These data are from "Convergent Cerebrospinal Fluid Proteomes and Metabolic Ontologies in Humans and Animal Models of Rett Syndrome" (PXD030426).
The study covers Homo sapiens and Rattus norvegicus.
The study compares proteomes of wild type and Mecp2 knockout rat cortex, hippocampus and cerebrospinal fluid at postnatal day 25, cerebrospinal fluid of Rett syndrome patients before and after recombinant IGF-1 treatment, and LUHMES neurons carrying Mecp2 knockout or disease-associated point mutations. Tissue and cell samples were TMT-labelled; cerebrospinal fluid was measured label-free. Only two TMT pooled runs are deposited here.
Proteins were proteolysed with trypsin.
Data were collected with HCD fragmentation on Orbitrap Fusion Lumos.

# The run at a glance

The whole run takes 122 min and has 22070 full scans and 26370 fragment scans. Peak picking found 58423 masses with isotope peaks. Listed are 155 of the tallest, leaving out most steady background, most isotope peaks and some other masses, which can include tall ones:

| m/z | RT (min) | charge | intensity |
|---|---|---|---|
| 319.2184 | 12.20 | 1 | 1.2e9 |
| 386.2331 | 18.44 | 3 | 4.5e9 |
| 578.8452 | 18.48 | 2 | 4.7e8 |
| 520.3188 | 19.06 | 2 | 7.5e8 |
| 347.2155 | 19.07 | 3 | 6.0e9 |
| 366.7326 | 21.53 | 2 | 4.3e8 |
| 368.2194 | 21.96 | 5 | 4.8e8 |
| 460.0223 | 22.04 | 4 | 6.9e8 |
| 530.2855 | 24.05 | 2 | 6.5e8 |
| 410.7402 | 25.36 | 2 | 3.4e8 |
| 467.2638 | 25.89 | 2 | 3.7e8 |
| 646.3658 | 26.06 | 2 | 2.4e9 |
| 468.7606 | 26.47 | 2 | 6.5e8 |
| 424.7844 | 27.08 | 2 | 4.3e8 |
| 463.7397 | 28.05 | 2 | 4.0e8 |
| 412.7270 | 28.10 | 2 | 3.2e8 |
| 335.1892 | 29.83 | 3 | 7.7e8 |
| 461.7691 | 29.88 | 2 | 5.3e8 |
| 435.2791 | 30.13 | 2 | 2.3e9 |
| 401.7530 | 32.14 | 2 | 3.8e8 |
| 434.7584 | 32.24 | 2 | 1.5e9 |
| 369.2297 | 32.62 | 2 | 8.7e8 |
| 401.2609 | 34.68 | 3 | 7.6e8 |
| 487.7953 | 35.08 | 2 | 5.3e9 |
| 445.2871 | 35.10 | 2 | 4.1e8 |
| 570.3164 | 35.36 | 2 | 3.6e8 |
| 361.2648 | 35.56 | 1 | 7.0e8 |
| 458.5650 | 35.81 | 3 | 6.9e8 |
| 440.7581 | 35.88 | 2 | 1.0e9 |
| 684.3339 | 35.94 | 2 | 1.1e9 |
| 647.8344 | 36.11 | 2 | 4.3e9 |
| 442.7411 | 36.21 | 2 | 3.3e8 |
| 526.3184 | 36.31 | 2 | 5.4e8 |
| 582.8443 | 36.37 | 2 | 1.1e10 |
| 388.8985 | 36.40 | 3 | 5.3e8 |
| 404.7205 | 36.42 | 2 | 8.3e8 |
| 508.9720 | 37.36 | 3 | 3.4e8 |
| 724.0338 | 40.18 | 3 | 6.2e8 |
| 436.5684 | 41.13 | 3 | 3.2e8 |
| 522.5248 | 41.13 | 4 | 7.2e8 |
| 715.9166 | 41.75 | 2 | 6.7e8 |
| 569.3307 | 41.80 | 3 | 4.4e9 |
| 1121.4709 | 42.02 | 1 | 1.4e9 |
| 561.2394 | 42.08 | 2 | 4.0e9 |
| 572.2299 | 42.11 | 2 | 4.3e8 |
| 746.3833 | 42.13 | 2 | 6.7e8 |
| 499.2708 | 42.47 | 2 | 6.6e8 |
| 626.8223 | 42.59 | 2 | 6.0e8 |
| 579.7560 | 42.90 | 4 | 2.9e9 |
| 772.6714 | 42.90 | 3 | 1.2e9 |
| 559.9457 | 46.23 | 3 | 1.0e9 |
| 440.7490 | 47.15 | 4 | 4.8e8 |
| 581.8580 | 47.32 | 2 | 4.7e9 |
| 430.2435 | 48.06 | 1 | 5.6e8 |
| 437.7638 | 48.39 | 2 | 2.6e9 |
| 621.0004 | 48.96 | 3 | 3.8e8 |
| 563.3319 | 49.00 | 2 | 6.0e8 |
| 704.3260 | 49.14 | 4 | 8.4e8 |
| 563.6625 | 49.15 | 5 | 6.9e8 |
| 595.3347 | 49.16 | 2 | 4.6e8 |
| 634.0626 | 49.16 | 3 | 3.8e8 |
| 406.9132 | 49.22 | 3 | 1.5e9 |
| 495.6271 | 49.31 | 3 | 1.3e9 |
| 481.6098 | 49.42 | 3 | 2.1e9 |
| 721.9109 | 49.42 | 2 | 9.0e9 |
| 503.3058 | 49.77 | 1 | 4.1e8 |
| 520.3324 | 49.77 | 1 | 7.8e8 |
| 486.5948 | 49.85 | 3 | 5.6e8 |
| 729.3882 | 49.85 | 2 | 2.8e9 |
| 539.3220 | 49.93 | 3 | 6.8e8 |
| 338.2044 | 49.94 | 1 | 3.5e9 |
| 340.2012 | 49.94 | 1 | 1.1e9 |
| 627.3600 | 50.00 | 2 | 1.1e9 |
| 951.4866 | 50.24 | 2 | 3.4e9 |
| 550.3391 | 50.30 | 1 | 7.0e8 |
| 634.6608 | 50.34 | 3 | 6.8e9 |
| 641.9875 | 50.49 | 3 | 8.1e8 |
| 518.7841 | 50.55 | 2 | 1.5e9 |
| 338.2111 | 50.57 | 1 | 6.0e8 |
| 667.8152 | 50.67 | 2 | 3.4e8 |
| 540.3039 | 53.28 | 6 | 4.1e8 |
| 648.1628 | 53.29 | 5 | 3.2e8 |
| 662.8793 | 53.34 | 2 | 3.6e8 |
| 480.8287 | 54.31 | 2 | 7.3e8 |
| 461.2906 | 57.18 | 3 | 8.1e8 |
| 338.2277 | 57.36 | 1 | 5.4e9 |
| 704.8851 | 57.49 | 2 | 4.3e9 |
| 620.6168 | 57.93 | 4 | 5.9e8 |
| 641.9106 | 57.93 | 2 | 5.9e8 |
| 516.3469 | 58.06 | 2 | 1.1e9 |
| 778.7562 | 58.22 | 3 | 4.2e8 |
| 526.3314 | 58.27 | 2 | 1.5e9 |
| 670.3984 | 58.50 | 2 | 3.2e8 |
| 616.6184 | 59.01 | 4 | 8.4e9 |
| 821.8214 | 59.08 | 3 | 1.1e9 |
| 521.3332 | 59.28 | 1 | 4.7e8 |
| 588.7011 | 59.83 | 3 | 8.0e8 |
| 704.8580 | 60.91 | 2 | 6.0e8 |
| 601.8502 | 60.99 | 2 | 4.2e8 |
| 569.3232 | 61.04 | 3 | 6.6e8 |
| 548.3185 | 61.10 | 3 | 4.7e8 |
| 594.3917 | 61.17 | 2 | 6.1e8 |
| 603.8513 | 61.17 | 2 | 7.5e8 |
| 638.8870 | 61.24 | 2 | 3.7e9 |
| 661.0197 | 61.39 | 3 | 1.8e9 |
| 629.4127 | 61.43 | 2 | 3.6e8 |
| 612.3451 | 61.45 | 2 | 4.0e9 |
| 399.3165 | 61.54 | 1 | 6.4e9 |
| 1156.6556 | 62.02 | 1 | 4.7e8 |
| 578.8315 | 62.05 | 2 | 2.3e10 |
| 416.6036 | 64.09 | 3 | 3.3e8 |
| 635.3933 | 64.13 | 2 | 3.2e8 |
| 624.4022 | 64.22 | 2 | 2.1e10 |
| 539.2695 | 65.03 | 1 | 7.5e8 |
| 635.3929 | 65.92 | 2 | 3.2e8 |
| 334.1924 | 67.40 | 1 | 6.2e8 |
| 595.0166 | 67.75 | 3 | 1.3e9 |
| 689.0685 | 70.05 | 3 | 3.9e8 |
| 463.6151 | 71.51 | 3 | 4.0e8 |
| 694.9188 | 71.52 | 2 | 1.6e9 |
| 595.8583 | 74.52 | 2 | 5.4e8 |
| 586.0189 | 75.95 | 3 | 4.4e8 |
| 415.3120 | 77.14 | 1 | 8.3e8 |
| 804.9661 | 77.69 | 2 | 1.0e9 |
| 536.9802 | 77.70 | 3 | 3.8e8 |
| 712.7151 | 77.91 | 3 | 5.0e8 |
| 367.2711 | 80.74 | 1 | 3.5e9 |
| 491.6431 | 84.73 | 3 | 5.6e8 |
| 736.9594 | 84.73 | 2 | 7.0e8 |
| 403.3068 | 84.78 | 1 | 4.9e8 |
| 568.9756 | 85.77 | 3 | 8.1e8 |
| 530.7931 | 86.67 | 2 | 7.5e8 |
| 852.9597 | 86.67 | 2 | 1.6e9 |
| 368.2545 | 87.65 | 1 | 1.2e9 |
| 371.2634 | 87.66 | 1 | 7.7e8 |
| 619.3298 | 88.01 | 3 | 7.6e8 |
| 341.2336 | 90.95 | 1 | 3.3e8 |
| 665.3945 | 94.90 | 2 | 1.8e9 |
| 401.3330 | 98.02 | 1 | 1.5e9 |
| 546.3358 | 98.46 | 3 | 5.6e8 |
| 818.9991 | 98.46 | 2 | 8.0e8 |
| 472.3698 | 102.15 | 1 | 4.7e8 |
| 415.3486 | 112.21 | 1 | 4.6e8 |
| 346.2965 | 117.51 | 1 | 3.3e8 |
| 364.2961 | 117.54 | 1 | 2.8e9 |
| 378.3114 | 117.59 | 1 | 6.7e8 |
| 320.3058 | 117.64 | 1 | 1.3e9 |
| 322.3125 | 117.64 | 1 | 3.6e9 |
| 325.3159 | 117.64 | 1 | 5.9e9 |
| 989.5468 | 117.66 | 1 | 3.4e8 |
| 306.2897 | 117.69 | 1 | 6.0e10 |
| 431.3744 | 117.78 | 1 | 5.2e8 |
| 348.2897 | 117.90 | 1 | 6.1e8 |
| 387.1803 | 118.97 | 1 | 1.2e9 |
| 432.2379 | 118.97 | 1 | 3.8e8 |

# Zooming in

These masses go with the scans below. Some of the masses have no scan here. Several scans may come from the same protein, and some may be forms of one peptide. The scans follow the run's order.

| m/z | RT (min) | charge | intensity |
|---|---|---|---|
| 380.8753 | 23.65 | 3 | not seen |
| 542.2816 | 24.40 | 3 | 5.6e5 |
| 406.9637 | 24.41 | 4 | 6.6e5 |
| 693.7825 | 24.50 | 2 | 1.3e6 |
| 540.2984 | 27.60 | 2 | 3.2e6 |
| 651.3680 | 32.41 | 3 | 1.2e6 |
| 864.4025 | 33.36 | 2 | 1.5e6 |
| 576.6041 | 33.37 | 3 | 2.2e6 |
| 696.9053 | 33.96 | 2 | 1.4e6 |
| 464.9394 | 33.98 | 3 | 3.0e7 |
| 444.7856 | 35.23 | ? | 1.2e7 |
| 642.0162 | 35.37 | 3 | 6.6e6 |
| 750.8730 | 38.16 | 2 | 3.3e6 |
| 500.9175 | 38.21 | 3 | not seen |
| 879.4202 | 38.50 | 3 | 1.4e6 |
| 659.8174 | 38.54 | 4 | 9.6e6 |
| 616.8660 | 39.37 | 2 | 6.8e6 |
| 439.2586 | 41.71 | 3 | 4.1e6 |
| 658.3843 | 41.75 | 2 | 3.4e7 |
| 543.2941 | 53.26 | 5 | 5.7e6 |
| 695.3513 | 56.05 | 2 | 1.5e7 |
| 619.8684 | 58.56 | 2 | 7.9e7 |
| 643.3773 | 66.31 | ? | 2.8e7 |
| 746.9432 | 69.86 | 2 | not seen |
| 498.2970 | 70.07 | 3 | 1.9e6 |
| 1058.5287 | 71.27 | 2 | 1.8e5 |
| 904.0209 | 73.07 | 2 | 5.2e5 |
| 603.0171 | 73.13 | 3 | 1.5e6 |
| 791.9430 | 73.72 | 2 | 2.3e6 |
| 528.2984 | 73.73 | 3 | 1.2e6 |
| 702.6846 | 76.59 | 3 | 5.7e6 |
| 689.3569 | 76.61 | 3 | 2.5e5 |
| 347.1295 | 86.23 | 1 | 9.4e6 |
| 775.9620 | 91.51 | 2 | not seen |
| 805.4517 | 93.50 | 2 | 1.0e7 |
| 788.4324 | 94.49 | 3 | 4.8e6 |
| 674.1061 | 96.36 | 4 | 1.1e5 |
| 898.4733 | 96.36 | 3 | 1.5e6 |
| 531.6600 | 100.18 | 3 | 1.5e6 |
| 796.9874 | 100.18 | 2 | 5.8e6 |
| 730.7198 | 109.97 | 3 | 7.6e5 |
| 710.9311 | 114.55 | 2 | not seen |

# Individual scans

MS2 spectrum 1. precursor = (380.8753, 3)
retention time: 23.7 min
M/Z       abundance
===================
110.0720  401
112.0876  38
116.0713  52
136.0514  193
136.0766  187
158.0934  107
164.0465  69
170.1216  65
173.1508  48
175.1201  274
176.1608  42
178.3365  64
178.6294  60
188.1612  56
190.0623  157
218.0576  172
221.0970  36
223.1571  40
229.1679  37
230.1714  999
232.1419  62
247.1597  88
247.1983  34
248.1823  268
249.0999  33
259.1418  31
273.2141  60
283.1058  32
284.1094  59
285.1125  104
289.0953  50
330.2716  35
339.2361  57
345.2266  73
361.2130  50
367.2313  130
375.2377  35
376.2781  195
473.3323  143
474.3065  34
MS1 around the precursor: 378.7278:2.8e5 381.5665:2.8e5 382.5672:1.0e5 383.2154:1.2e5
Suggested sequence: (+229.16)-HYEHLGR
P(correct): 0.95
Source protein: Tumor necrosis factor receptor superfamily member 11A (TNFRSF11A, Q9Y6Q6, Homo sapiens)
Annotation: 110.0720: imm. H | 112.0876: imm. R-NH3 | 136.0766: imm. Y | 158.0934: y1-NH3 | 175.1201: y1 | 230.1714: cleaved tag | 232.1419: y2 | 339.2361: a1 | 345.2266: y3 | 367.2313: b1

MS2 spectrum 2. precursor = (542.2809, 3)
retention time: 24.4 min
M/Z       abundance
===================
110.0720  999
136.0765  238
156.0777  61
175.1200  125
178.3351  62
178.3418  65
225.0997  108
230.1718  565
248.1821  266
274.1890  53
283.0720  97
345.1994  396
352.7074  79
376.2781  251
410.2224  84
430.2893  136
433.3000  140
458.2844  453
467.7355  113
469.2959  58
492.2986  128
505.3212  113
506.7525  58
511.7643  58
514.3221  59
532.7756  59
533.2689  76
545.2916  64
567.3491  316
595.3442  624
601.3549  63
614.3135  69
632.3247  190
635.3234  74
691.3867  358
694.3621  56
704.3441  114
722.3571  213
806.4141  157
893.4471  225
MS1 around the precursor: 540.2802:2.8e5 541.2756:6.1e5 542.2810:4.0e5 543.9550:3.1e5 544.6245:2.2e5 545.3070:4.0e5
Suggested sequence: (+229.16)-DLHHSN(+0.98)GEEK(+229.16)
P(correct): 0.99
Source protein: Polypeptide N-acetylgalactosaminyltransferase 2 (GALNT2, Q10471, Homo sapiens)
Annotation: 110.0720: imm. H | 225.0997: int. HS | 230.1718: cleaved tag | 345.1994: b1 | 376.2781: y1 | 410.2224: b5^2 | 430.2893: a2 | 458.2844: b2 | 467.7355: b6^2 | 505.3212: y2 | 506.7525: y7-H2O^2 | 567.3491: a3 | 595.3442: b3 | 691.3867: y4 | 806.4141: y5 | 893.4471: y6

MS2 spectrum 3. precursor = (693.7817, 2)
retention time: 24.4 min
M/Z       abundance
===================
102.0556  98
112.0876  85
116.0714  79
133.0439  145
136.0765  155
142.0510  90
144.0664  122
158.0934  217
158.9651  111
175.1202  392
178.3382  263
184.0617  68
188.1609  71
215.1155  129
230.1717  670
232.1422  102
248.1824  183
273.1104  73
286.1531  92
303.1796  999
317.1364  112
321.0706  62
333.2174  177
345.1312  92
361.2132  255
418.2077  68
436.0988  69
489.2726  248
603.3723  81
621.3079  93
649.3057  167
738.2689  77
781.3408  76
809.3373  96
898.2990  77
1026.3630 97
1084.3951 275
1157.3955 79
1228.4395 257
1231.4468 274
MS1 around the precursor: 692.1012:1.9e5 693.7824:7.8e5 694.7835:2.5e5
Suggested sequence: (+229.16)-MQC(+57.02)C(+57.02)C(+57.02)DAGR
P(correct): 0.99
Source protein: Fibrillin-1 (FBN1, P35555, Homo sapiens)
Annotation: 112.0876: imm. R-NH3 | 133.0439: imm. C(cam) | 158.0934: y1-NH3 | 175.1202: y1 | 215.1155: y2-NH3 | 230.1717: cleaved tag | 232.1422: y2 | 286.1531: y3-NH3 | 303.1796: y3 | 321.0706: int. C(+57.02)C(+57.02) | 333.2174: a1 | 361.2132: b1 | 418.2077: y4 | 436.0988: int. C(+57.02)C(+57.02)D | 489.2726: b2 | 621.3079: a3 | 649.3057: b3 | 738.2689: y6 | 781.3408: a4 | 809.3373: b4 | 898.2990: y7 | 1026.3630: y8 | 1084.3951: b6

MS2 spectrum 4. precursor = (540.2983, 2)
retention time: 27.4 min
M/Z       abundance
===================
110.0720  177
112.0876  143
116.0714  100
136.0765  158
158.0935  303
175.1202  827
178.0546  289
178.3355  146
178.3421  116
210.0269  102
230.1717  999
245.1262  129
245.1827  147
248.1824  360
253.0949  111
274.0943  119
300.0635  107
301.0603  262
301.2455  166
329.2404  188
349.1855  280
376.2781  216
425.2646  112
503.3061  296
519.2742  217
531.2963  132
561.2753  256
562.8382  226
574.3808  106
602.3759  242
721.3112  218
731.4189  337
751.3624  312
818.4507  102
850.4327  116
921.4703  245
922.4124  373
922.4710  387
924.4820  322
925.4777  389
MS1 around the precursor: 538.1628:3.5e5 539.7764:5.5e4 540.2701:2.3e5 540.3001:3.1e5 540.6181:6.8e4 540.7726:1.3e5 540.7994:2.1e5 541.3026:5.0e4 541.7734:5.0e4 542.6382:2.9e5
Suggested sequence: (+229.16)-VSSVESSR
P(correct): 0.99
Source protein: Contactin-6 (CNTN6, Q9UQ52, Homo sapiens)
Annotation: 112.0876: imm. R-NH3 | 158.0935: y1-NH3 | 175.1202: y1 | 230.1717: cleaved tag | 245.1262: y2-NH3 | 301.2455: a1 | 329.2404: b1 | 349.1855: y3 | 503.3061: b3 | 531.2963: precursor-H2O^2 | 574.3808: a4 | 602.3759: b4 | 731.4189: b5 | 751.3624: y7 | 818.4507: b6

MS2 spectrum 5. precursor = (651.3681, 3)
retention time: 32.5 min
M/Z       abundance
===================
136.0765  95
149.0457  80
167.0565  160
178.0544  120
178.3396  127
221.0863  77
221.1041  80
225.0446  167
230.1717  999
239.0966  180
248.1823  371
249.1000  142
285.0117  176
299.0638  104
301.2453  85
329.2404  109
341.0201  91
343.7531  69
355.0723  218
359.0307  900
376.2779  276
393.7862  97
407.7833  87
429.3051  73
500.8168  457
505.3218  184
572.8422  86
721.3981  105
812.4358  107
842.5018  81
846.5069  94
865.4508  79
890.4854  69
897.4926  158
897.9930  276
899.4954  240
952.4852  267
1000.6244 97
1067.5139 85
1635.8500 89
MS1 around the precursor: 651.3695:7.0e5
Suggested sequence: (+229.16)-VK(+229.16)QADSGSSEEK(+229.16)
P(correct): 0.99
Source protein: Osteopontin (SPP1, P10451, Homo sapiens)
Annotation: 230.1717: cleaved tag | 301.2453: a1 | 329.2404: b1 | 343.7531: b2^2 | 376.2779: y1 | 407.7833: b3^2 | 500.8168: b5^2 | 505.3218: y2 | 572.8422: b7^2 | 721.3981: y4 | 812.4358: y11^2 | 865.4508: y6 | 952.4852: y7 | 1000.6244: b5 | 1067.5139: y8

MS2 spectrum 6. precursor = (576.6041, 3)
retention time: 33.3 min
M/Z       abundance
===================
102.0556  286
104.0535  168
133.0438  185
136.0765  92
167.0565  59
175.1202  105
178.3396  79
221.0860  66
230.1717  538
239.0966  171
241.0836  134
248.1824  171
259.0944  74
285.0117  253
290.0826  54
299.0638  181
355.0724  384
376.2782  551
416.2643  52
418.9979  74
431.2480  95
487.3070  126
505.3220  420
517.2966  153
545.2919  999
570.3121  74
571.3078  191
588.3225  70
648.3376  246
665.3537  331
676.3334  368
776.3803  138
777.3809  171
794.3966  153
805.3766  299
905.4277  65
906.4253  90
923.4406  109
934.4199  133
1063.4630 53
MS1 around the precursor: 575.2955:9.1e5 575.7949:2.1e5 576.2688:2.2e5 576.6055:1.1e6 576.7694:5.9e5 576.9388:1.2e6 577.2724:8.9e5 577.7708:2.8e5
Suggested sequence: (+229.16)-GSGNMEEEC(+57.02)EK(+229.16)
P(correct): 0.99
Source protein: GDNF family receptor alpha-2 (GFRA2, O00451, Homo sapiens)
Annotation: 102.0556: imm. E | 104.0535: imm. M | 133.0438: imm. C(cam) | 230.1717: cleaved tag | 241.0836: int. EE-H2O | 259.0944: int. EE | 290.0826: int. EC(+57.02) | 376.2782: y1 | 431.2480: b3 | 487.3070: y2-H2O | 505.3220: y2 | 517.2966: a4 | 545.2919: b4 | 648.3376: a5 | 665.3537: y3 | 676.3334: b5 | 776.3803: y4-H2O | 777.3809: a6 | 794.3966: y4 | 805.3766: b6 | 905.4277: y5-H2O | 906.4253: a7 | 923.4406: y5 | 934.4199: b7 | 1063.4630: b8

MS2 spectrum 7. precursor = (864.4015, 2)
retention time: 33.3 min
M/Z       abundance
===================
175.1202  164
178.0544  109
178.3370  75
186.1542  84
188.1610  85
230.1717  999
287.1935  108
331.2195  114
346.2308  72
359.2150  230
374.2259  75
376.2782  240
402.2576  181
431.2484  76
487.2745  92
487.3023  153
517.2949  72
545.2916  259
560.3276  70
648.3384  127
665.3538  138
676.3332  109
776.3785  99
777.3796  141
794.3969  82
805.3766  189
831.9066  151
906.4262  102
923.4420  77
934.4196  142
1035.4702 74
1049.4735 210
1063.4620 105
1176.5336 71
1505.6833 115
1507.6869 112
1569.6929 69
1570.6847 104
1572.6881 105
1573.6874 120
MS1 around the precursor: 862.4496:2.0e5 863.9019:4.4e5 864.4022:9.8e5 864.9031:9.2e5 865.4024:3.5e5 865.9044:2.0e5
Same neutral mass as scan 6, at another charge and at about the same time. The peaks in common include scan 6's b5, b6, b7, b8, y1, y3, y4 and y5.
Suggested sequence: (+229.16)-GSGNMEEEC(+57.02)EK(+229.16)
P(correct): 0.99
Source protein: GDNF family receptor alpha-2 (GFRA2, O00451, Homo sapiens)
Annotation: 230.1717: cleaved tag | 287.1935: b1 | 346.2308: a2 | 374.2259: b2 | 376.2782: y1 | 431.2484: b3 | 517.2949: a4 | 545.2916: b4 | 648.3384: a5 | 665.3538: y3 | 676.3332: b5 | 776.3785: y4-H2O | 777.3796: a6 | 794.3969: y4 | 805.3766: b6 | 906.4262: a7 | 923.4420: y5 | 934.4196: b7 | 1035.4702: a8 | 1063.4620: b8

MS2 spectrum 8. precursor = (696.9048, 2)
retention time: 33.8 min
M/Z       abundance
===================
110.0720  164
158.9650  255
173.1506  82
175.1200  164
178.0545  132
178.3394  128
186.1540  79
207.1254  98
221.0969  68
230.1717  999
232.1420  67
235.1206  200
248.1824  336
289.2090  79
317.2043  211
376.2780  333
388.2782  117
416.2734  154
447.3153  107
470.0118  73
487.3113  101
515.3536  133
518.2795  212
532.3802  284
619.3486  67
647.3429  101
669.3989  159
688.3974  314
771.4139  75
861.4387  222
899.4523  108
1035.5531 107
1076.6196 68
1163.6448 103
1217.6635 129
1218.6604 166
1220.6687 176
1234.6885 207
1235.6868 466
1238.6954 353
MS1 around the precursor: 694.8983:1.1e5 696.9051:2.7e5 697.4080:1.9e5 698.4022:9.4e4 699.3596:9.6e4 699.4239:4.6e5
Suggested sequence: (+229.16)-SVAC(+57.02)VDRK(+229.16)
P(correct): 0.99
Source protein: Cartilage acidic protein 1 (CRTAC1, Q9NQ79, Homo sapiens)
Annotation: 230.1717: cleaved tag | 289.2090: a1 | 317.2043: b1 | 376.2780: y1 | 388.2782: a2 | 416.2734: b2 | 487.3113: b3 | 515.3536: y2-NH3 | 532.3802: y2 | 619.3486: a4 | 647.3429: b4 | 688.3974: precursor-NH3^2 | 861.4387: b6 | 1076.6196: y7

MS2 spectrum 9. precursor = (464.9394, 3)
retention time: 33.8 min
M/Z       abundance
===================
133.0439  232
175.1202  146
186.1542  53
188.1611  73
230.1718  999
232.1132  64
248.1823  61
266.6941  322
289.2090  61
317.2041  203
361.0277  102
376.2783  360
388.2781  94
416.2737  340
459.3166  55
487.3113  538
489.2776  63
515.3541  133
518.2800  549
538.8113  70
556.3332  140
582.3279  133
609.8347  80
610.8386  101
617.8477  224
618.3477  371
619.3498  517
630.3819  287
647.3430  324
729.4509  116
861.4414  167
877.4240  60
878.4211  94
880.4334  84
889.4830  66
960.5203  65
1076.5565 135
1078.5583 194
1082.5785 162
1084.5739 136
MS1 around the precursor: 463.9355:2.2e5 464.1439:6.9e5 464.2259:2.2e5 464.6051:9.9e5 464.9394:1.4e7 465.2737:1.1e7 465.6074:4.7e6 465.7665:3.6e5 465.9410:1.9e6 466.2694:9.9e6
Same neutral mass as scan 8, at another charge and at about the same time. Shared peaks include that scan's b1, b2, b3, b4, b6 and y1.
Suggested sequence: (+229.16)-SVAC(+57.02)VDRK(+229.16)
P(correct): 0.99
Source protein: Cartilage acidic protein 1 (CRTAC1, Q9NQ79, Homo sapiens)
Annotation: 133.0439: imm. C(cam) | 230.1718: cleaved tag | 266.6941: y2^2 | 289.2090: a1 | 317.2041: b1 | 376.2783: y1 | 388.2781: a2 | 416.2737: b2 | 459.3166: a3 | 487.3113: b3 | 489.2776: y6^2 | 515.3541: y2-NH3 | 538.8113: y7^2 | 619.3498: a4 | 630.3819: y3-NH3 | 647.3430: b4 | 729.4509: y4-NH3 | 861.4414: b6 | 889.4830: y5-NH3 | 960.5203: y6-NH3

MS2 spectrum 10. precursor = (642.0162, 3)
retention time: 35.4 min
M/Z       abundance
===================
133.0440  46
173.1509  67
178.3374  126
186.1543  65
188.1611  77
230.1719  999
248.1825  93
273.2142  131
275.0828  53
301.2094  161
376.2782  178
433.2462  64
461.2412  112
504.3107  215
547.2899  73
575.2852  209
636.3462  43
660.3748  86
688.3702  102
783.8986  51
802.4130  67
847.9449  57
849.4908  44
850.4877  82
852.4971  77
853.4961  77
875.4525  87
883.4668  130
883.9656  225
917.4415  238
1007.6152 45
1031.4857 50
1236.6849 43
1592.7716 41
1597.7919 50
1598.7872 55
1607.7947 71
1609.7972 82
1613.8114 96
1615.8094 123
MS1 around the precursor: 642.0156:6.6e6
Suggested sequence: (+229.16)-AC(+57.02)NLNDNC(+57.02)K(+229.16)K(+229.16)
P(correct): 0.99
Source protein: GDNF family receptor alpha-2 (GFRA2, O00451, Homo sapiens)
Annotation: 133.0440: imm. C(cam) | 230.1719: cleaved tag | 273.2142: a1 | 301.2094: b1 | 376.2782: y1 | 433.2462: a2 | 461.2412: b2 | 504.3107: y4^2 | 547.2899: a3 | 575.2852: b3 | 636.3462: precursor-NH3^3 | 660.3748: a4 | 688.3702: b4 | 802.4130: b5 | 917.4415: b6 | 1007.6152: y4 | 1031.4857: b7 | 1236.6849: y6

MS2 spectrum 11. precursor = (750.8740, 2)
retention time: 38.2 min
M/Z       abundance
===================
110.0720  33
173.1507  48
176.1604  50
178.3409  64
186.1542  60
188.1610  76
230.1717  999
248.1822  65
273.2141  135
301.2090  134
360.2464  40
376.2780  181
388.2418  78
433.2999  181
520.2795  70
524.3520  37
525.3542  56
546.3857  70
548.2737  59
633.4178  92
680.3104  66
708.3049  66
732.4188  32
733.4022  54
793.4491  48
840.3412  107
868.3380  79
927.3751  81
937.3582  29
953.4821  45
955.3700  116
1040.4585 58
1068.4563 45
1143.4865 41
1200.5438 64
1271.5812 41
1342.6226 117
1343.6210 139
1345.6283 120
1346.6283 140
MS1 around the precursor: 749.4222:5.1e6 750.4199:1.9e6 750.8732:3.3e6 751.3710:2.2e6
Suggested sequence: (+229.16)-ASC(+57.02)C(+57.02)C(+57.02)SLGK(+229.16)
P(correct): 0.99
Source protein: Fibrillin-1 (FBN1, P35555, Homo sapiens)
Annotation: 230.1717: cleaved tag | 273.2141: a1 | 301.2090: b1 | 360.2464: a2 | 376.2780: y1 | 388.2418: b2 | 433.2999: y2 | 520.2795: a3 | 546.3857: y3 | 548.2737: b3 | 633.4178: y4 | 680.3104: a4 | 708.3049: b4 | 793.4491: y5 | 840.3412: a5 | 868.3380: b5 | 927.3751: a6 | 937.3582: b6-H2O | 953.4821: y6 | 955.3700: b6 | 1040.4585: a7 | 1068.4563: b7 | 1200.5438: y8

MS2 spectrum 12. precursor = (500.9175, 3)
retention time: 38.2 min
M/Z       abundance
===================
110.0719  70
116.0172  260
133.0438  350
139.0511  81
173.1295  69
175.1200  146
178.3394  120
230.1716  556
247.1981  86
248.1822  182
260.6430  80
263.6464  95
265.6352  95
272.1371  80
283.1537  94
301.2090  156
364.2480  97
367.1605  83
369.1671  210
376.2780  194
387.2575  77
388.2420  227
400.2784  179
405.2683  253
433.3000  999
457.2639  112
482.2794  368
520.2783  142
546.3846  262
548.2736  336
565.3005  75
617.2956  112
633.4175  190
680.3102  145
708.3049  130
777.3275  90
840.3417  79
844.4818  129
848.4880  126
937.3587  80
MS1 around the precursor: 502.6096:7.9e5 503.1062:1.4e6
Same neutral mass as scan 11, in a different charge state and at about the same time. Recurring here: that scan's b1, b2, b3, b4, y1, y2, y3 and y4.
Suggested sequence: (+229.16)-ASC(+57.02)C(+57.02)C(+57.02)SLGK(+229.16)
P(correct): 0.99
Source protein: Fibrillin-1 (FBN1, P35555, Homo sapiens)
Annotation: 133.0438: imm. C(cam) | 230.1716: cleaved tag | 301.2090: b1 | 376.2780: y1 | 388.2420: b2 | 433.3000: y2 | 520.2783: a3 | 546.3846: y3 | 548.2736: b3 | 633.4175: y4 | 680.3102: a4 | 708.3049: b4 | 937.3587: b6-H2O

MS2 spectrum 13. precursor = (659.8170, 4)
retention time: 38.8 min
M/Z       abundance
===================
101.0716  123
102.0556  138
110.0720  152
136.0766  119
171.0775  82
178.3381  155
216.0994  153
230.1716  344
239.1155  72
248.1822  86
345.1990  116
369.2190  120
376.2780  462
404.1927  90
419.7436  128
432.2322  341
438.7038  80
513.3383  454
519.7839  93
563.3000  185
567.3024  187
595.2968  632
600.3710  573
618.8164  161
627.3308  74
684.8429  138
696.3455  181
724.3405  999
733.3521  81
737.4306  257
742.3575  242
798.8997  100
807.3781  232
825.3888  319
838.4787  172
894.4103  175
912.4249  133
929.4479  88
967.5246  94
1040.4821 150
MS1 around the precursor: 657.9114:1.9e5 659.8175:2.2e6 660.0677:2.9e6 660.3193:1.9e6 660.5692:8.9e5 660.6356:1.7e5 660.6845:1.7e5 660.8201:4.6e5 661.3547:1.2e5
Suggested sequence: (+229.16)-DSYETSQLDDQSAETHSHK(+229.16)
P(correct): 0.99
Source protein: Osteopontin (SPP1, P10451, Homo sapiens)
Annotation: 101.0716: imm. Q | 102.0556: imm. E | 110.0720: imm. H | 136.0766: imm. Y | 216.0994: int. SQ | 230.1716: cleaved tag | 239.1155: int. TH | 345.1990: b1 | 369.2190: y4^2 | 376.2780: y1 | 419.7436: y5^2 | 432.2322: b2 | 513.3383: y2 | 519.7839: y7^2 | 563.3000: y8^2 | 567.3024: a3 | 595.2968: b3 | 600.3710: y3 | 618.8164: y9-NH3^2 | 627.3308: y9^2 | 684.8429: y10^2 | 696.3455: a4 | 724.3405: b4 | 733.3521: y11-H2O^2 | 737.4306: y4 | 742.3575: y11^2 | 798.8997: y12^2 | 807.3781: b5-H2O | 825.3888: b5 | 838.4787: y5 | 894.4103: b6-H2O | 912.4249: b6 | 967.5246: y6 | 1040.4821: b7

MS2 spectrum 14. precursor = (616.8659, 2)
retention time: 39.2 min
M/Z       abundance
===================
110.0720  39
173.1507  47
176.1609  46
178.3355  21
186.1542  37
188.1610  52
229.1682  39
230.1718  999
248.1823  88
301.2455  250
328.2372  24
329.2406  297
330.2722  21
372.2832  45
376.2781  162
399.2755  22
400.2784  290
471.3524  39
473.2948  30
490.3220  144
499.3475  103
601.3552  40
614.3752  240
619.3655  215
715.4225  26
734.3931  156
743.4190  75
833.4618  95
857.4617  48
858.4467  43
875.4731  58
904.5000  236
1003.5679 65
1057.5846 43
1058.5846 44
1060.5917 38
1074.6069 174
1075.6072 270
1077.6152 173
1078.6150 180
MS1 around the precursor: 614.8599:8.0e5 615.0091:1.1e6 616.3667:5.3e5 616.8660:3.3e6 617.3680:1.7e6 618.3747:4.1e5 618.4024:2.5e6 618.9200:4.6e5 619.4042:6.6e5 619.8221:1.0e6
Suggested sequence: (+229.16)-VAVDENK(+229.16)
P(correct): 0.99
Source protein: Augurin (ECRG4, Q9H1Z8, Homo sapiens)
Annotation: 230.1718: cleaved tag | 301.2455: a1 | 329.2406: b1 | 372.2832: a2 | 376.2781: y1 | 400.2784: b2 | 471.3524: a3 | 473.2948: y2-NH3 | 490.3220: y2 | 499.3475: b3 | 601.3552: y3-H2O | 614.3752: b4 | 619.3655: y3 | 715.4225: a5 | 734.3931: y4 | 743.4190: b5 | 833.4618: y5 | 857.4617: b6 | 904.5000: y6

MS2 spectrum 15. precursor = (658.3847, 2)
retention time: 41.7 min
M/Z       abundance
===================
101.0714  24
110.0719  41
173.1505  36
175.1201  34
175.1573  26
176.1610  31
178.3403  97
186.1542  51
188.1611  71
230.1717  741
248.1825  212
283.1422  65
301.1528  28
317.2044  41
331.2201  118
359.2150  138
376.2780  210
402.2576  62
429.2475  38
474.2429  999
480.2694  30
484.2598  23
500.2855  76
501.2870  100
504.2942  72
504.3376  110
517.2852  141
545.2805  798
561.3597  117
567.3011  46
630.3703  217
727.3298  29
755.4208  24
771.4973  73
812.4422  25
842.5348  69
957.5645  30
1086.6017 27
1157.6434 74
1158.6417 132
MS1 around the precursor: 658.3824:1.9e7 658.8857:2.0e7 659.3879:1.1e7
Suggested sequence: (+229.16)-EDALPGQK(+229.16)
P(correct): 0.98
Source protein: Basigin (BSG, P35613, Homo sapiens)
Annotation: 101.0714: imm. Q | 230.1717: cleaved tag | 283.1422: int. PGQ | 331.2201: a1 | 359.2150: b1 | 376.2780: y1 | 474.2429: b2 | 504.3376: y2 | 517.2852: a3 | 545.2805: b3 | 561.3597: y3 | 755.4208: b5 | 771.4973: y5 | 812.4422: b6 | 842.5348: y6 | 957.5645: y7

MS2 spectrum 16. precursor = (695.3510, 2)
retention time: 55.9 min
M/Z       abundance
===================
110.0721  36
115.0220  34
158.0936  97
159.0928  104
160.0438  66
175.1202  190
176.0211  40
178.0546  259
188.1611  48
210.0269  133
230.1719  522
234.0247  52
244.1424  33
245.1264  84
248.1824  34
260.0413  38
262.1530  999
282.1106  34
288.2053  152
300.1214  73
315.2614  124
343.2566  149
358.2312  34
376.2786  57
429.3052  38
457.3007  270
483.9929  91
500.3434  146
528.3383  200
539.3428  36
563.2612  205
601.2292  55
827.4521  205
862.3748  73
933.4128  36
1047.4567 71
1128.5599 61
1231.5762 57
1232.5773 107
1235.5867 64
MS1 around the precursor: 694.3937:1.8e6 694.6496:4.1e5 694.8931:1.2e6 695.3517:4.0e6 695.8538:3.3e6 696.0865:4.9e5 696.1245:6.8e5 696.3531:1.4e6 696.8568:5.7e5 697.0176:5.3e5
Suggested sequence: (+229.16)-LNAPSDWDSR
P(correct): 0.99
Source protein: Osteopontin (SPP1, P10451, Homo sapiens)
Annotation: 158.0936: y1-NH3 | 159.0928: imm. W | 175.1202: y1 | 230.1719: cleaved tag | 244.1424: y2-H2O | 245.1264: y2-NH3 | 262.1530: y2 | 282.1106: int. PSD-H2O | 300.1214: int. PSD | 315.2614: a1 | 343.2566: b1 | 429.3052: a2 | 457.3007: b2 | 500.3434: a3 | 528.3383: b3 | 563.2612: y4 | 601.2292: int. PSDWD | 827.4521: b6 | 862.3748: y7 | 933.4128: y8 | 1047.4567: y9 | 1128.5599: b8

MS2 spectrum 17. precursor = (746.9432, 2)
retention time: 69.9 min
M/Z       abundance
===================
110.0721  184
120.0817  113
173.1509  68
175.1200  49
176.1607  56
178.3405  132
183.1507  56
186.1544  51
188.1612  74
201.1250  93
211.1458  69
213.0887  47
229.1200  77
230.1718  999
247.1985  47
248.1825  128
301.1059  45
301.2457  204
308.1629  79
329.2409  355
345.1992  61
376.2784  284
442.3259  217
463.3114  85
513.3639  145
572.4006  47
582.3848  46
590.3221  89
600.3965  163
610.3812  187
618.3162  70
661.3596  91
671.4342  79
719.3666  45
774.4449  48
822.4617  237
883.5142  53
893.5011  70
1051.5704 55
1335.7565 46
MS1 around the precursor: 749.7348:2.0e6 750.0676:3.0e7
Suggested sequence: (+229.16)-VLASAPDFSK(+229.16)
P(correct): 0.99
Source protein: Contactin-6 (CNTN6, Q9UQ52, Homo sapiens)
Annotation: 120.0817: imm. F | 213.0887: int. PD | 230.1718: cleaved tag | 301.2457: a1 | 329.2409: b1 | 376.2784: y1 | 442.3259: b2 | 463.3114: y2 | 513.3639: b3 | 572.4006: a4 | 582.3848: b4-H2O | 600.3965: b4 | 610.3812: y3 | 671.4342: b5 | 822.4617: y5 | 883.5142: b7 | 893.5011: y6 | 1051.5704: y8

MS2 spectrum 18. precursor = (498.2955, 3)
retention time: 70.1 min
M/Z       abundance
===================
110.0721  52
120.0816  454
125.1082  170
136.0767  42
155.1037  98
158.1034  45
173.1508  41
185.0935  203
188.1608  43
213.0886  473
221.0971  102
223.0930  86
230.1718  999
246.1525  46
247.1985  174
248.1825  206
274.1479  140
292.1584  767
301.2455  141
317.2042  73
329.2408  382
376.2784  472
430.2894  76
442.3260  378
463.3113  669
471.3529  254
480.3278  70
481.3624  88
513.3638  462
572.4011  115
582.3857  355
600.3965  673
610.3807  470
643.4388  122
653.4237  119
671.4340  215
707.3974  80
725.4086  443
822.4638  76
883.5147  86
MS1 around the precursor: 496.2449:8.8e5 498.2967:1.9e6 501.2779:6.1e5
The same neutral mass as scan 17, at another charge and at about the same time. The peaks in common include that scan's b3, b4, b5, b7, y1, y2, y3 and y5.
Suggested sequence: (+229.16)-VLASAPDFSK(+229.16)
P(correct): 0.99
Source protein: Contactin-6 (CNTN6, Q9UQ52, Homo sapiens)
Annotation: 120.0816: imm. F | 185.0935: int. PD-CO | 213.0886: int. PD | 230.1718: cleaved tag | 301.2455: a1 | 329.2408: b1 | 376.2784: y1 | 442.3260: b2 | 463.3113: y2 | 513.3638: b3 | 572.4011: a4 | 582.3857: b4-H2O | 600.3965: b4 | 610.3807: y3 | 643.4388: a5 | 653.4237: b5-H2O | 671.4340: b5 | 707.3974: y4-H2O | 725.4086: y4 | 822.4638: y5 | 883.5147: b7

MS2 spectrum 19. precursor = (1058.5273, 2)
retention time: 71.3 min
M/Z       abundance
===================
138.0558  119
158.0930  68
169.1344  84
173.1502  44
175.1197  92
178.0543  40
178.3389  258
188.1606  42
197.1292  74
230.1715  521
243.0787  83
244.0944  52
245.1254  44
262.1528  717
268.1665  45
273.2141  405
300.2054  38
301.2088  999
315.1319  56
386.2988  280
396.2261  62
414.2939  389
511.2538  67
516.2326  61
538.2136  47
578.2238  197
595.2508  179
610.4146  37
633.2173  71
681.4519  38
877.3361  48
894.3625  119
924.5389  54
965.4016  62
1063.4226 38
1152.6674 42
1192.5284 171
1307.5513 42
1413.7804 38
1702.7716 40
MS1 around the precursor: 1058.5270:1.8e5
Suggested sequence: (+229.16)-AIPVAQDLNAPSDW(+31.99)DSR
P(correct): 0.90
Source protein: Osteopontin (SPP1, P10451, Homo sapiens)
Annotation: 158.0930: y1-NH3 | 169.1344: int. PV-CO | 175.1197: y1 | 197.1292: int. PV | 230.1715: cleaved tag | 244.0944: int. QD | 245.1254: y2-NH3 | 262.1528: y2 | 268.1665: int. PVA | 273.2141: a1 | 301.2088: b1 | 315.1319: int. AQD | 386.2988: a2 | 396.2261: int. PVAQ | 414.2939: b2 | 511.2538: int. PVAQD | 578.2238: y4-NH3 | 595.2508: y4 | 610.4146: b4 | 633.2173: int. PSDW(+31.99)D | 681.4519: b5 | 877.3361: y7-NH3 | 894.3625: y7 | 924.5389: b7 | 965.4016: y8 | 1192.5284: y10 | 1307.5513: y11 | 1702.7716: y15

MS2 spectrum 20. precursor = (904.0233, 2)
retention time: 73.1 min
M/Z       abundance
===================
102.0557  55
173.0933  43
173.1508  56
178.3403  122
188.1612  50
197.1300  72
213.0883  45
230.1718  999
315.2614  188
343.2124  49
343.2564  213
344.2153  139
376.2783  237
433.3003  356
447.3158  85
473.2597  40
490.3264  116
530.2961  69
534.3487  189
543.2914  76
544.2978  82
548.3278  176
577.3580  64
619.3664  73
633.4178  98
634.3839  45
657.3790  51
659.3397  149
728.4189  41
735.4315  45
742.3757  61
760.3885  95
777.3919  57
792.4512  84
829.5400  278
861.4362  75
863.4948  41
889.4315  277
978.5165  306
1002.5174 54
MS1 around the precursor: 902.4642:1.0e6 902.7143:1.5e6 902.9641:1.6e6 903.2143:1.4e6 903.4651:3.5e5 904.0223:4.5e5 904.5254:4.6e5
Suggested sequence: (+229.16)-IFSGTGADPVVSAK(+229.16)
P(correct): 0.99
Source protein: GDNF family receptor alpha-2 (GFRA2, O00451, Homo sapiens)
Annotation: 230.1718: cleaved tag | 315.2614: a1 | 343.2564: b1 | 376.2783: y1 | 447.3158: y2 | 490.3264: b2 | 534.3487: y3 | 577.3580: b3 | 633.4178: y4 | 634.3839: b4 | 735.4315: b5 | 792.4512: b6 | 829.5400: y6 | 863.4948: b7 | 978.5165: b8

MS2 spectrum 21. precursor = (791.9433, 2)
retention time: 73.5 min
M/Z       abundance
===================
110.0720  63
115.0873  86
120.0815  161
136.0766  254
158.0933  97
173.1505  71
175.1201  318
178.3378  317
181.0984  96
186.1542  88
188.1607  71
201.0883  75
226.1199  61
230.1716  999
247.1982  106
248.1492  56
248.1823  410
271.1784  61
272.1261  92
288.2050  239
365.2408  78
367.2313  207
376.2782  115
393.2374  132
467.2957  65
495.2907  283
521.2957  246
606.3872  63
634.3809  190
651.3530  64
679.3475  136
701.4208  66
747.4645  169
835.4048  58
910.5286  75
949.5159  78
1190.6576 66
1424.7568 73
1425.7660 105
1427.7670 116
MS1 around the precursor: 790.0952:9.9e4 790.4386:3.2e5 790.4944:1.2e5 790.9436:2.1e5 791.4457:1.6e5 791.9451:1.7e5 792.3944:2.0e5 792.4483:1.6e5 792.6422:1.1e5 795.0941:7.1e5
Suggested sequence: (+229.16)-YQIIYANAELR
P(correct): 0.99
Source protein: Contactin-6 (CNTN6, Q9UQ52, Homo sapiens)
Annotation: 136.0766: imm. Y | 158.0933: y1-NH3 | 175.1201: y1 | 230.1716: cleaved tag | 271.1784: y2-NH3 | 288.2050: y2 | 365.2408: a1 | 393.2374: b1 | 521.2957: b2 | 606.3872: a3 | 634.3809: b3 | 747.4645: b4 | 910.5286: b5 | 949.5159: y8 | 1190.6576: y10

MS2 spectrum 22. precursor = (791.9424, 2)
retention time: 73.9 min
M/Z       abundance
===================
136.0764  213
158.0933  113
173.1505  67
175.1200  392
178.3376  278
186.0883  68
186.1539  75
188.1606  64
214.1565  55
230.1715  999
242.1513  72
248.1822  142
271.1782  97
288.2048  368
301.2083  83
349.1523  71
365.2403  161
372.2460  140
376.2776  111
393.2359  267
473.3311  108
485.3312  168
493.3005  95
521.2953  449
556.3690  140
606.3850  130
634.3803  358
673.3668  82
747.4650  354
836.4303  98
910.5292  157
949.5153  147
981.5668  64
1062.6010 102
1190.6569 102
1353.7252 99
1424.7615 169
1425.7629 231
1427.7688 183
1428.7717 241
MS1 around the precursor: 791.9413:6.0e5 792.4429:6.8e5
Same precursor as scan 21 and at about the same time. Shared peaks include that scan's b2, b3, b4, b5, y1, y2, y8 and y10.
Suggested sequence: (+229.16)-YQIIYANAELR
P(correct): 0.99
Source protein: Contactin-6 (CNTN6, Q9UQ52, Homo sapiens)
Annotation: 136.0764: imm. Y | 158.0933: y1-NH3 | 175.1200: y1 | 186.0883: int. AN | 214.1565: int. QI-CO | 230.1715: cleaved tag | 242.1513: int. QI | 271.1782: y2-NH3 | 288.2048: y2 | 349.1523: int. YAN | 365.2403: a1 | 393.2359: b1 | 493.3005: a2 | 521.2953: b2 | 606.3850: a3 | 634.3803: b3 | 673.3668: y6 | 747.4650: b4 | 836.4303: y7 | 910.5292: b5 | 949.5153: y8 | 981.5668: b6 | 1062.6010: y9 | 1190.6569: y10

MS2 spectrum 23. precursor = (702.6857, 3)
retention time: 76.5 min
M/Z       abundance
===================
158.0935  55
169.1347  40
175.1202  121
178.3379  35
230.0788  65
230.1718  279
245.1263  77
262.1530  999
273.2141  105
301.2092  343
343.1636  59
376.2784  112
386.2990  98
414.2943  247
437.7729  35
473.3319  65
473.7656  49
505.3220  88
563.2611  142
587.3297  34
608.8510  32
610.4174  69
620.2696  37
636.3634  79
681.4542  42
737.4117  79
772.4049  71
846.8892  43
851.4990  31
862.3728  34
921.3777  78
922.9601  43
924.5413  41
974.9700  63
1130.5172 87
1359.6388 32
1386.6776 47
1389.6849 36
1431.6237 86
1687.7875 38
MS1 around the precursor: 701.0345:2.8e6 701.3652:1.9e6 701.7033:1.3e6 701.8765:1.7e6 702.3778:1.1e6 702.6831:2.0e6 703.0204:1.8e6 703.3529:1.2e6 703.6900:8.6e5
Relative to scan 19, the neutral mass is about 10.00 Da lighter. Recurring here: scan 19's b1, b2, b4, b5, y1 and y2.
Suggested sequence: (+229.16)-AIPVAQDLNAPSDWDSR plus a sodium ion in place of a proton (+21.982 Da), site not determined
P(correct): 0.90
Source protein: Osteopontin (SPP1, P10451, Homo sapiens)
Annotation: 158.0935: y1-NH3 | 175.1202: y1 | 230.1718: cleaved tag | 245.1263: y2-NH3 | 262.1530: y2 | 273.2141: a1 | 301.2092: b1 | 386.2990: a2 | 414.2943: b2 | 563.2611: y4 | 610.4174: b4 | 681.4542: b5 | 846.8892: y15^2 | 862.3728: y7

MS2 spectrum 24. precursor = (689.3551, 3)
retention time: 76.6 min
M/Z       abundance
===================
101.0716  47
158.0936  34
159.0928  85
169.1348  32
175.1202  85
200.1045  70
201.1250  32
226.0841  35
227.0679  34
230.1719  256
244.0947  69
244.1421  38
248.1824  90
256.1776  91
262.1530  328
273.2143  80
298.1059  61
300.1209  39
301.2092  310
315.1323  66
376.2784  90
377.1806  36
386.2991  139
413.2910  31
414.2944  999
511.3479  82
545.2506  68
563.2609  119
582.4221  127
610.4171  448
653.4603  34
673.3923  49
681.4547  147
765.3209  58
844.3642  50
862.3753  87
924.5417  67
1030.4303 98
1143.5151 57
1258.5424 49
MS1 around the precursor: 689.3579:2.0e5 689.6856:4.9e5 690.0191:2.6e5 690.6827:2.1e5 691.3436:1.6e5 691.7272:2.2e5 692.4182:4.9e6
Suggested sequence: no reliable match

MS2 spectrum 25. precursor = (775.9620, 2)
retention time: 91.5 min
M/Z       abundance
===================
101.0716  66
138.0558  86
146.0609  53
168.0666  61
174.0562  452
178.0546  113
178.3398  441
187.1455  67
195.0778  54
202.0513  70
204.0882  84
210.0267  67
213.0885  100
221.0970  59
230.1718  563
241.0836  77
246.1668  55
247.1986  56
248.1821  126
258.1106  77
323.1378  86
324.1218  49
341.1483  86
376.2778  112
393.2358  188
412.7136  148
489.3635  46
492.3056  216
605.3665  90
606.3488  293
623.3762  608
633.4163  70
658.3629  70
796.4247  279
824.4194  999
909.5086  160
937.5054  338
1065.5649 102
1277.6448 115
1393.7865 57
Suggested sequence: (+229.16)-AK(+100.02)EFLGSLK(+229.16)
P(correct): 0.30
Source protein: Augurin (ECRG4, Q9H1Z8, Homo sapiens), if the peptide is right
Annotation: 230.1718: cleaved tag | 376.2778: y1 | 489.3635: y2 | 633.4163: y4 | 658.3629: b3

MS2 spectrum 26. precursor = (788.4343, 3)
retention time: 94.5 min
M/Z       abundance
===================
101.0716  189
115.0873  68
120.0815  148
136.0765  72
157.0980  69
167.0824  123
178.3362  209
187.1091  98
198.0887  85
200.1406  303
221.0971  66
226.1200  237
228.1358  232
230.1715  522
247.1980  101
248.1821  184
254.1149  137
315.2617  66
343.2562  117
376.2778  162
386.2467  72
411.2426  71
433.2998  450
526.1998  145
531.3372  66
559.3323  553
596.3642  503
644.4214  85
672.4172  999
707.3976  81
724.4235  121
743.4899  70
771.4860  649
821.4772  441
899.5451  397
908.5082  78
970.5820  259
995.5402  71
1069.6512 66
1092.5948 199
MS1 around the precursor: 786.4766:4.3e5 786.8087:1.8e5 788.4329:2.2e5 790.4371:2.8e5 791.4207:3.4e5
Suggested sequence: (+229.16)-LSELVQAVSDPSSPQYGK(+229.16)
P(correct): 0.99
Source protein: Tripeptidyl-peptidase 1 (TPP1, O14773, Homo sapiens)
Annotation: 101.0716: imm. Q | 136.0765: imm. Y | 187.1091: int. VS | 200.1406: int. VQ-CO | 226.1200: int. PQ | 228.1358: int. VQ | 230.1715: cleaved tag | 315.2617: a1 | 343.2562: b1 | 376.2778: y1 | 411.2426: y5^2 | 433.2998: y2 | 531.3372: a3 | 559.3323: b3 | 596.3642: y3 | 644.4214: a4 | 672.4172: b4 | 707.3976: y4-NH3 | 724.4235: y4 | 743.4899: a5 | 771.4860: b5 | 821.4772: y5 | 899.5451: b6 | 908.5082: y6 | 970.5820: b7 | 995.5402: y7 | 1069.6512: b8 | 1092.5948: y8

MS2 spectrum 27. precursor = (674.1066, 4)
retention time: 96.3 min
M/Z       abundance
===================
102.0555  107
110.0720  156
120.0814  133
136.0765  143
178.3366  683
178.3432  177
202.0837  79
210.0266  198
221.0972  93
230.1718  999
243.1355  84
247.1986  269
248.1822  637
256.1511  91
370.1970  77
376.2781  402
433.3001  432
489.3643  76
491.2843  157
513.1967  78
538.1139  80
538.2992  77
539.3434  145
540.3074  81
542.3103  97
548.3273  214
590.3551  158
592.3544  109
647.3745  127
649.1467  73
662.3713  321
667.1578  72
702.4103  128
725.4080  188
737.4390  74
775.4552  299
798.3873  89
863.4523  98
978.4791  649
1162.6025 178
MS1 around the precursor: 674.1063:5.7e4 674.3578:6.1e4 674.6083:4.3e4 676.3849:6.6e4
Suggested sequence: (+229.16)-FNVGTDDIAIEESNAIINDGK(+229.16)
P(correct): 0.99
Source protein: Neurexin-1 (NRXN1, Q9ULB1, Homo sapiens)
Annotation: 102.0555: imm. E | 120.0814: imm. F | 230.1718: cleaved tag | 376.2781: y1 | 433.3001: y2 | 491.2843: b2 | 548.3273: y3 | 590.3551: b3 | 647.3745: b4 | 662.3713: y4 | 775.4552: y5 | 863.4523: b6 | 978.4791: b7 | 1162.6025: b9

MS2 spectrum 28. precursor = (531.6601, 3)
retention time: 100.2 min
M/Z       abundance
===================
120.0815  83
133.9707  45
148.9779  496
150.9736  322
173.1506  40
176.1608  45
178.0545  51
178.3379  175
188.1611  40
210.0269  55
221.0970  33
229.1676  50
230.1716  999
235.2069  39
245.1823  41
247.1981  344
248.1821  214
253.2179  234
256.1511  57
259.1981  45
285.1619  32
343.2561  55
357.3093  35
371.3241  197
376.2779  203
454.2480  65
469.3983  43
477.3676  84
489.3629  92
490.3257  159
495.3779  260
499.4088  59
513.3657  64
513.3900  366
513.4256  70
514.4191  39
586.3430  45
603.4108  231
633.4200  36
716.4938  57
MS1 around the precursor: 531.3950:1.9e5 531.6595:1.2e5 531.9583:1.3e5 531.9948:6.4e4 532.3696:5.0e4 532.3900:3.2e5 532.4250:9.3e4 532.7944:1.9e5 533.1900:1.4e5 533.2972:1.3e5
Suggested sequence: (+229.16)-IFLLEDGSLK(+229.16)
P(correct): 0.99
Source protein: Contactin-6 (CNTN6, Q9UQ52, Homo sapiens)
Annotation: 120.0815: imm. F | 230.1716: cleaved tag | 245.1823: y2^2 | 343.2561: b1 | 376.2779: y1 | 489.3629: y2 | 490.3257: b2 | 603.4108: b3 | 633.4200: y4 | 716.4938: b4

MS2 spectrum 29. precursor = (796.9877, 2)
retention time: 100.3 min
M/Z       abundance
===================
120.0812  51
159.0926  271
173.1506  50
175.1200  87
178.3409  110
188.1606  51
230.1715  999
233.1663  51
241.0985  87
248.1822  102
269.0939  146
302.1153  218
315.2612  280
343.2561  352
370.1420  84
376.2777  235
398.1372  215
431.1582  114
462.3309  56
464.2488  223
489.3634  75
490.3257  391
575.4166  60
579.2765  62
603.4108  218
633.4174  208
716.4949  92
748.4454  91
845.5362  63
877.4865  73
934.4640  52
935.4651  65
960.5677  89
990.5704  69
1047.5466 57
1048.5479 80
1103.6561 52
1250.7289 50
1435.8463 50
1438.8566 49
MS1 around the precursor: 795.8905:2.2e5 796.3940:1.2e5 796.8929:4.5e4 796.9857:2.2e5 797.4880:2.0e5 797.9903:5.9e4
Same neutral mass as scan 28, at another charge and at about the same time. Recurring here: that scan's b1, b2, b3, b4, y1, y2 and y4.
Suggested sequence: (+229.16)-IFLLEDGSLK(+229.16)
P(correct): 0.99
Source protein: Contactin-6 (CNTN6, Q9UQ52, Homo sapiens)
Annotation: 120.0812: imm. F | 230.1715: cleaved tag | 315.2612: a1 | 343.2561: b1 | 376.2777: y1 | 462.3309: a2 | 489.3634: y2 | 490.3257: b2 | 575.4166: a3 | 603.4108: b3 | 633.4174: y4 | 716.4949: b4 | 748.4454: y5 | 845.5362: b5 | 877.4865: y6 | 960.5677: b6 | 990.5704: y7 | 1103.6561: y8 | 1250.7289: y9

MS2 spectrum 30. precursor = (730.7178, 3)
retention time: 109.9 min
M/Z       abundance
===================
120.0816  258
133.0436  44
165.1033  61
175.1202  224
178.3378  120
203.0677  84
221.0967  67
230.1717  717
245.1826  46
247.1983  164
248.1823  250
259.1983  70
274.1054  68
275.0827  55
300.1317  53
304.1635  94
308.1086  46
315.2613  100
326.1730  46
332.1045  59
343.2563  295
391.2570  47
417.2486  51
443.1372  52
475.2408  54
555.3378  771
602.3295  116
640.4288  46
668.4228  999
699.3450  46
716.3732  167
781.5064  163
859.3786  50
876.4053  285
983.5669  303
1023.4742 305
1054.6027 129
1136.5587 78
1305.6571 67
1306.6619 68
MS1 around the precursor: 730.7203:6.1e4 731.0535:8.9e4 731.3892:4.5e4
Suggested sequence: (+229.16)-LPDLISDALFC(+57.02)NGQIER
P(correct): 0.99
Source protein: Neurexin-1 (NRXN1, Q9ULB1, Homo sapiens)
Annotation: 120.0816: imm. F | 133.0436: imm. C(cam) | 175.1202: y1 | 203.0677: int. SD | 230.1717: cleaved tag | 274.1054: int. SDA | 275.0827: int. C(+57.02)N | 300.1317: int. NGQ | 304.1635: y2 | 308.1086: int. FC(+57.02) | 315.2613: a1 | 326.1730: int. PDL | 332.1045: int. C(+57.02)NG | 343.2563: b1 | 417.2486: y3 | 555.3378: b3 | 602.3295: y5 | 640.4288: a4 | 668.4228: b4 | 699.3450: y6-NH3 | 716.3732: y6 | 781.5064: b5 | 859.3786: y7-NH3 | 876.4053: y7 | 983.5669: b7 | 1023.4742: y8 | 1054.6027: b8 | 1136.5587: y9

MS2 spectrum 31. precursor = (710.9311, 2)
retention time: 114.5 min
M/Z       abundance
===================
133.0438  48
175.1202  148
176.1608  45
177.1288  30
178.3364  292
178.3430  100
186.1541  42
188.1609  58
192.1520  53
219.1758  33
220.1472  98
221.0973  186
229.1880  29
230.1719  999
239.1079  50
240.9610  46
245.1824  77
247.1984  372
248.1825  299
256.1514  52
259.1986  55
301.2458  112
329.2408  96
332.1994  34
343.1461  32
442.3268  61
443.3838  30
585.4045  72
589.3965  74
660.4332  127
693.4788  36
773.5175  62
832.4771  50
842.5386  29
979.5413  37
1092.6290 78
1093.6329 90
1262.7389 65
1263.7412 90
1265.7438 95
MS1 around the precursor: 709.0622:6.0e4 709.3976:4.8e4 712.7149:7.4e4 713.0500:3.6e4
Suggested sequence: (+229.16)-VLFALC(+57.02)SLLR
P(correct): 0.99
Source protein: Nucleotide exchange factor SIL1 (SIL1, Q9H173, Homo sapiens)
Annotation: 133.0438: imm. C(cam) | 175.1202: y1 | 230.1719: cleaved tag | 301.2458: a1 | 329.2408: b1 | 442.3268: b2 | 589.3965: b3 | 660.4332: b4 | 773.5175: b5 | 832.4771: y7 | 979.5413: y8 | 1092.6290: y9 | 1093.6329: y9 M+1

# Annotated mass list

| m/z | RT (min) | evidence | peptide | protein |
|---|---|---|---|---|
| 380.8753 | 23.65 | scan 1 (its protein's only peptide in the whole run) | (+229.16)-HYEHLGR | TNFRSF11A (rests on one peptide) |
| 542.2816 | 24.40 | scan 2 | (+229.16)-DLHHSN(+0.98)GEEK(+229.16) | GALNT2 |
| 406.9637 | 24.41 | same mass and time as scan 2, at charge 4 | (+229.16)-DLHHSN(+0.98)GEEK(+229.16) | GALNT2 |
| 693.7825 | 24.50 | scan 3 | (+229.16)-MQC(+57.02)C(+57.02)C(+57.02)DAGR | FBN1 |
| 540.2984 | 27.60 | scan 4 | (+229.16)-VSSVESSR | CNTN6 |
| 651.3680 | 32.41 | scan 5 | (+229.16)-VK(+229.16)QADSGSSEEK(+229.16) | SPP1 |
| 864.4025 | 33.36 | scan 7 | (+229.16)-GSGNMEEEC(+57.02)EK(+229.16) | GFRA2 |
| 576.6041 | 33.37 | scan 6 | (+229.16)-GSGNMEEEC(+57.02)EK(+229.16) | GFRA2 |
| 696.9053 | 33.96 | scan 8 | (+229.16)-SVAC(+57.02)VDRK(+229.16) | CRTAC1 |
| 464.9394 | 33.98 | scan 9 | (+229.16)-SVAC(+57.02)VDRK(+229.16) | CRTAC1 |
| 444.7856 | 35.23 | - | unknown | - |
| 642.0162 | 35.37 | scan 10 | (+229.16)-AC(+57.02)NLNDNC(+57.02)K(+229.16)K(+229.16) | GFRA2 |
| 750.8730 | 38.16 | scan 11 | (+229.16)-ASC(+57.02)C(+57.02)C(+57.02)SLGK(+229.16) | FBN1 |
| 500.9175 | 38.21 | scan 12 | (+229.16)-ASC(+57.02)C(+57.02)C(+57.02)SLGK(+229.16) | FBN1 |
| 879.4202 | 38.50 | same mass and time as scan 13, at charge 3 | (+229.16)-DSYETSQLDDQSAETHSHK(+229.16) | SPP1 |
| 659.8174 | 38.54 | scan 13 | (+229.16)-DSYETSQLDDQSAETHSHK(+229.16) | SPP1 |
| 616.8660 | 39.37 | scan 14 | (+229.16)-VAVDENK(+229.16) | ECRG4 |
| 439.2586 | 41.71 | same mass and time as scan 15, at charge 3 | (+229.16)-EDALPGQK(+229.16) | BSG |
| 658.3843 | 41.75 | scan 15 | (+229.16)-EDALPGQK(+229.16) | BSG |
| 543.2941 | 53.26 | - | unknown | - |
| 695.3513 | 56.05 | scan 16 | (+229.16)-LNAPSDWDSR | SPP1 |
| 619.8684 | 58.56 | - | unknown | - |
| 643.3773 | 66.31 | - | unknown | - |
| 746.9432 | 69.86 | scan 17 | (+229.16)-VLASAPDFSK(+229.16) | CNTN6 |
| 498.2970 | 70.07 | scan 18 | (+229.16)-VLASAPDFSK(+229.16) | CNTN6 |
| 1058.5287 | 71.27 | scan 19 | (+229.16)-AIPVAQDLNAPSDW(+31.99)DSR | SPP1 |
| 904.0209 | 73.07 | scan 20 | (+229.16)-IFSGTGADPVVSAK(+229.16) | GFRA2 |
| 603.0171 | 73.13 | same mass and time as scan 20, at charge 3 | (+229.16)-IFSGTGADPVVSAK(+229.16) | GFRA2 |
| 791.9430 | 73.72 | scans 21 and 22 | (+229.16)-YQIIYANAELR | CNTN6 |
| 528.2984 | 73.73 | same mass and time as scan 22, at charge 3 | (+229.16)-YQIIYANAELR | CNTN6 |
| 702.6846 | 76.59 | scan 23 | (+229.16)-AIPVAQDLNAPSDWDSR with a sodium ion in place of a proton (+21.982 Da); the site is not settled | SPP1 |
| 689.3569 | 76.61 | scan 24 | unknown | - |
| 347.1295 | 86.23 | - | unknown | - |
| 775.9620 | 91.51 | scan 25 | (+229.16)-AK(+100.02)EFLGSLK(+229.16) (only a guess) | ECRG4, if the peptide is right |
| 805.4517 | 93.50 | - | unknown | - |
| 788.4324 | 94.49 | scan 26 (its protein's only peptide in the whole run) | (+229.16)-LSELVQAVSDPSSPQYGK(+229.16) | TPP1 (rests on one peptide) |
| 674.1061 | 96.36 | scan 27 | (+229.16)-FNVGTDDIAIEESNAIINDGK(+229.16) | NRXN1 |
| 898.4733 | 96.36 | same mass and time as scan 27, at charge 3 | (+229.16)-FNVGTDDIAIEESNAIINDGK(+229.16) | NRXN1 |
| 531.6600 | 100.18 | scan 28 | (+229.16)-IFLLEDGSLK(+229.16) | CNTN6 |
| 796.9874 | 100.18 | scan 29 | (+229.16)-IFLLEDGSLK(+229.16) | CNTN6 |
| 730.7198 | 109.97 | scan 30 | (+229.16)-LPDLISDALFC(+57.02)NGQIER | NRXN1 |
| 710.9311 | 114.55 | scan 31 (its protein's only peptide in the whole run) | (+229.16)-VLFALC(+57.02)SLLR | SIL1 (rests on one peptide) |

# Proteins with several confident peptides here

- Scans 3, 11 and 12: 2 peptides of Fibrillin-1 (FBN1, P35555, Homo sapiens). These scans cover residues 356-364 and 1560-1568 of its 2871 residues.
- Scans 4, 17, 18, 21, 22, 28 and 29: 4 peptides of Contactin-6 (CNTN6, Q9UQ52, Homo sapiens). These scans cover residues 392-412, 456-465 and 753-760 of its 1028 residues.
- Scans 5, 13, 16, 19 and 23: 4 peptides of Osteopontin (SPP1, P10451, Homo sapiens). These scans cover residues 19-30, 204-220 and 223-241 of its 314 residues.
- Scans 6, 7, 10 and 20: 3 peptides of GDNF family receptor alpha-2 (GFRA2, O00451, Homo sapiens). These scans cover residues 144-157, 167-176 and 327-337 of its 464 residues.
- Scans 27 and 30: 2 peptides of Neurexin-1 (NRXN1, Q9ULB1, Homo sapiens). These scans cover residues 1062-1078 and 1191-1211 of its 1477 residues.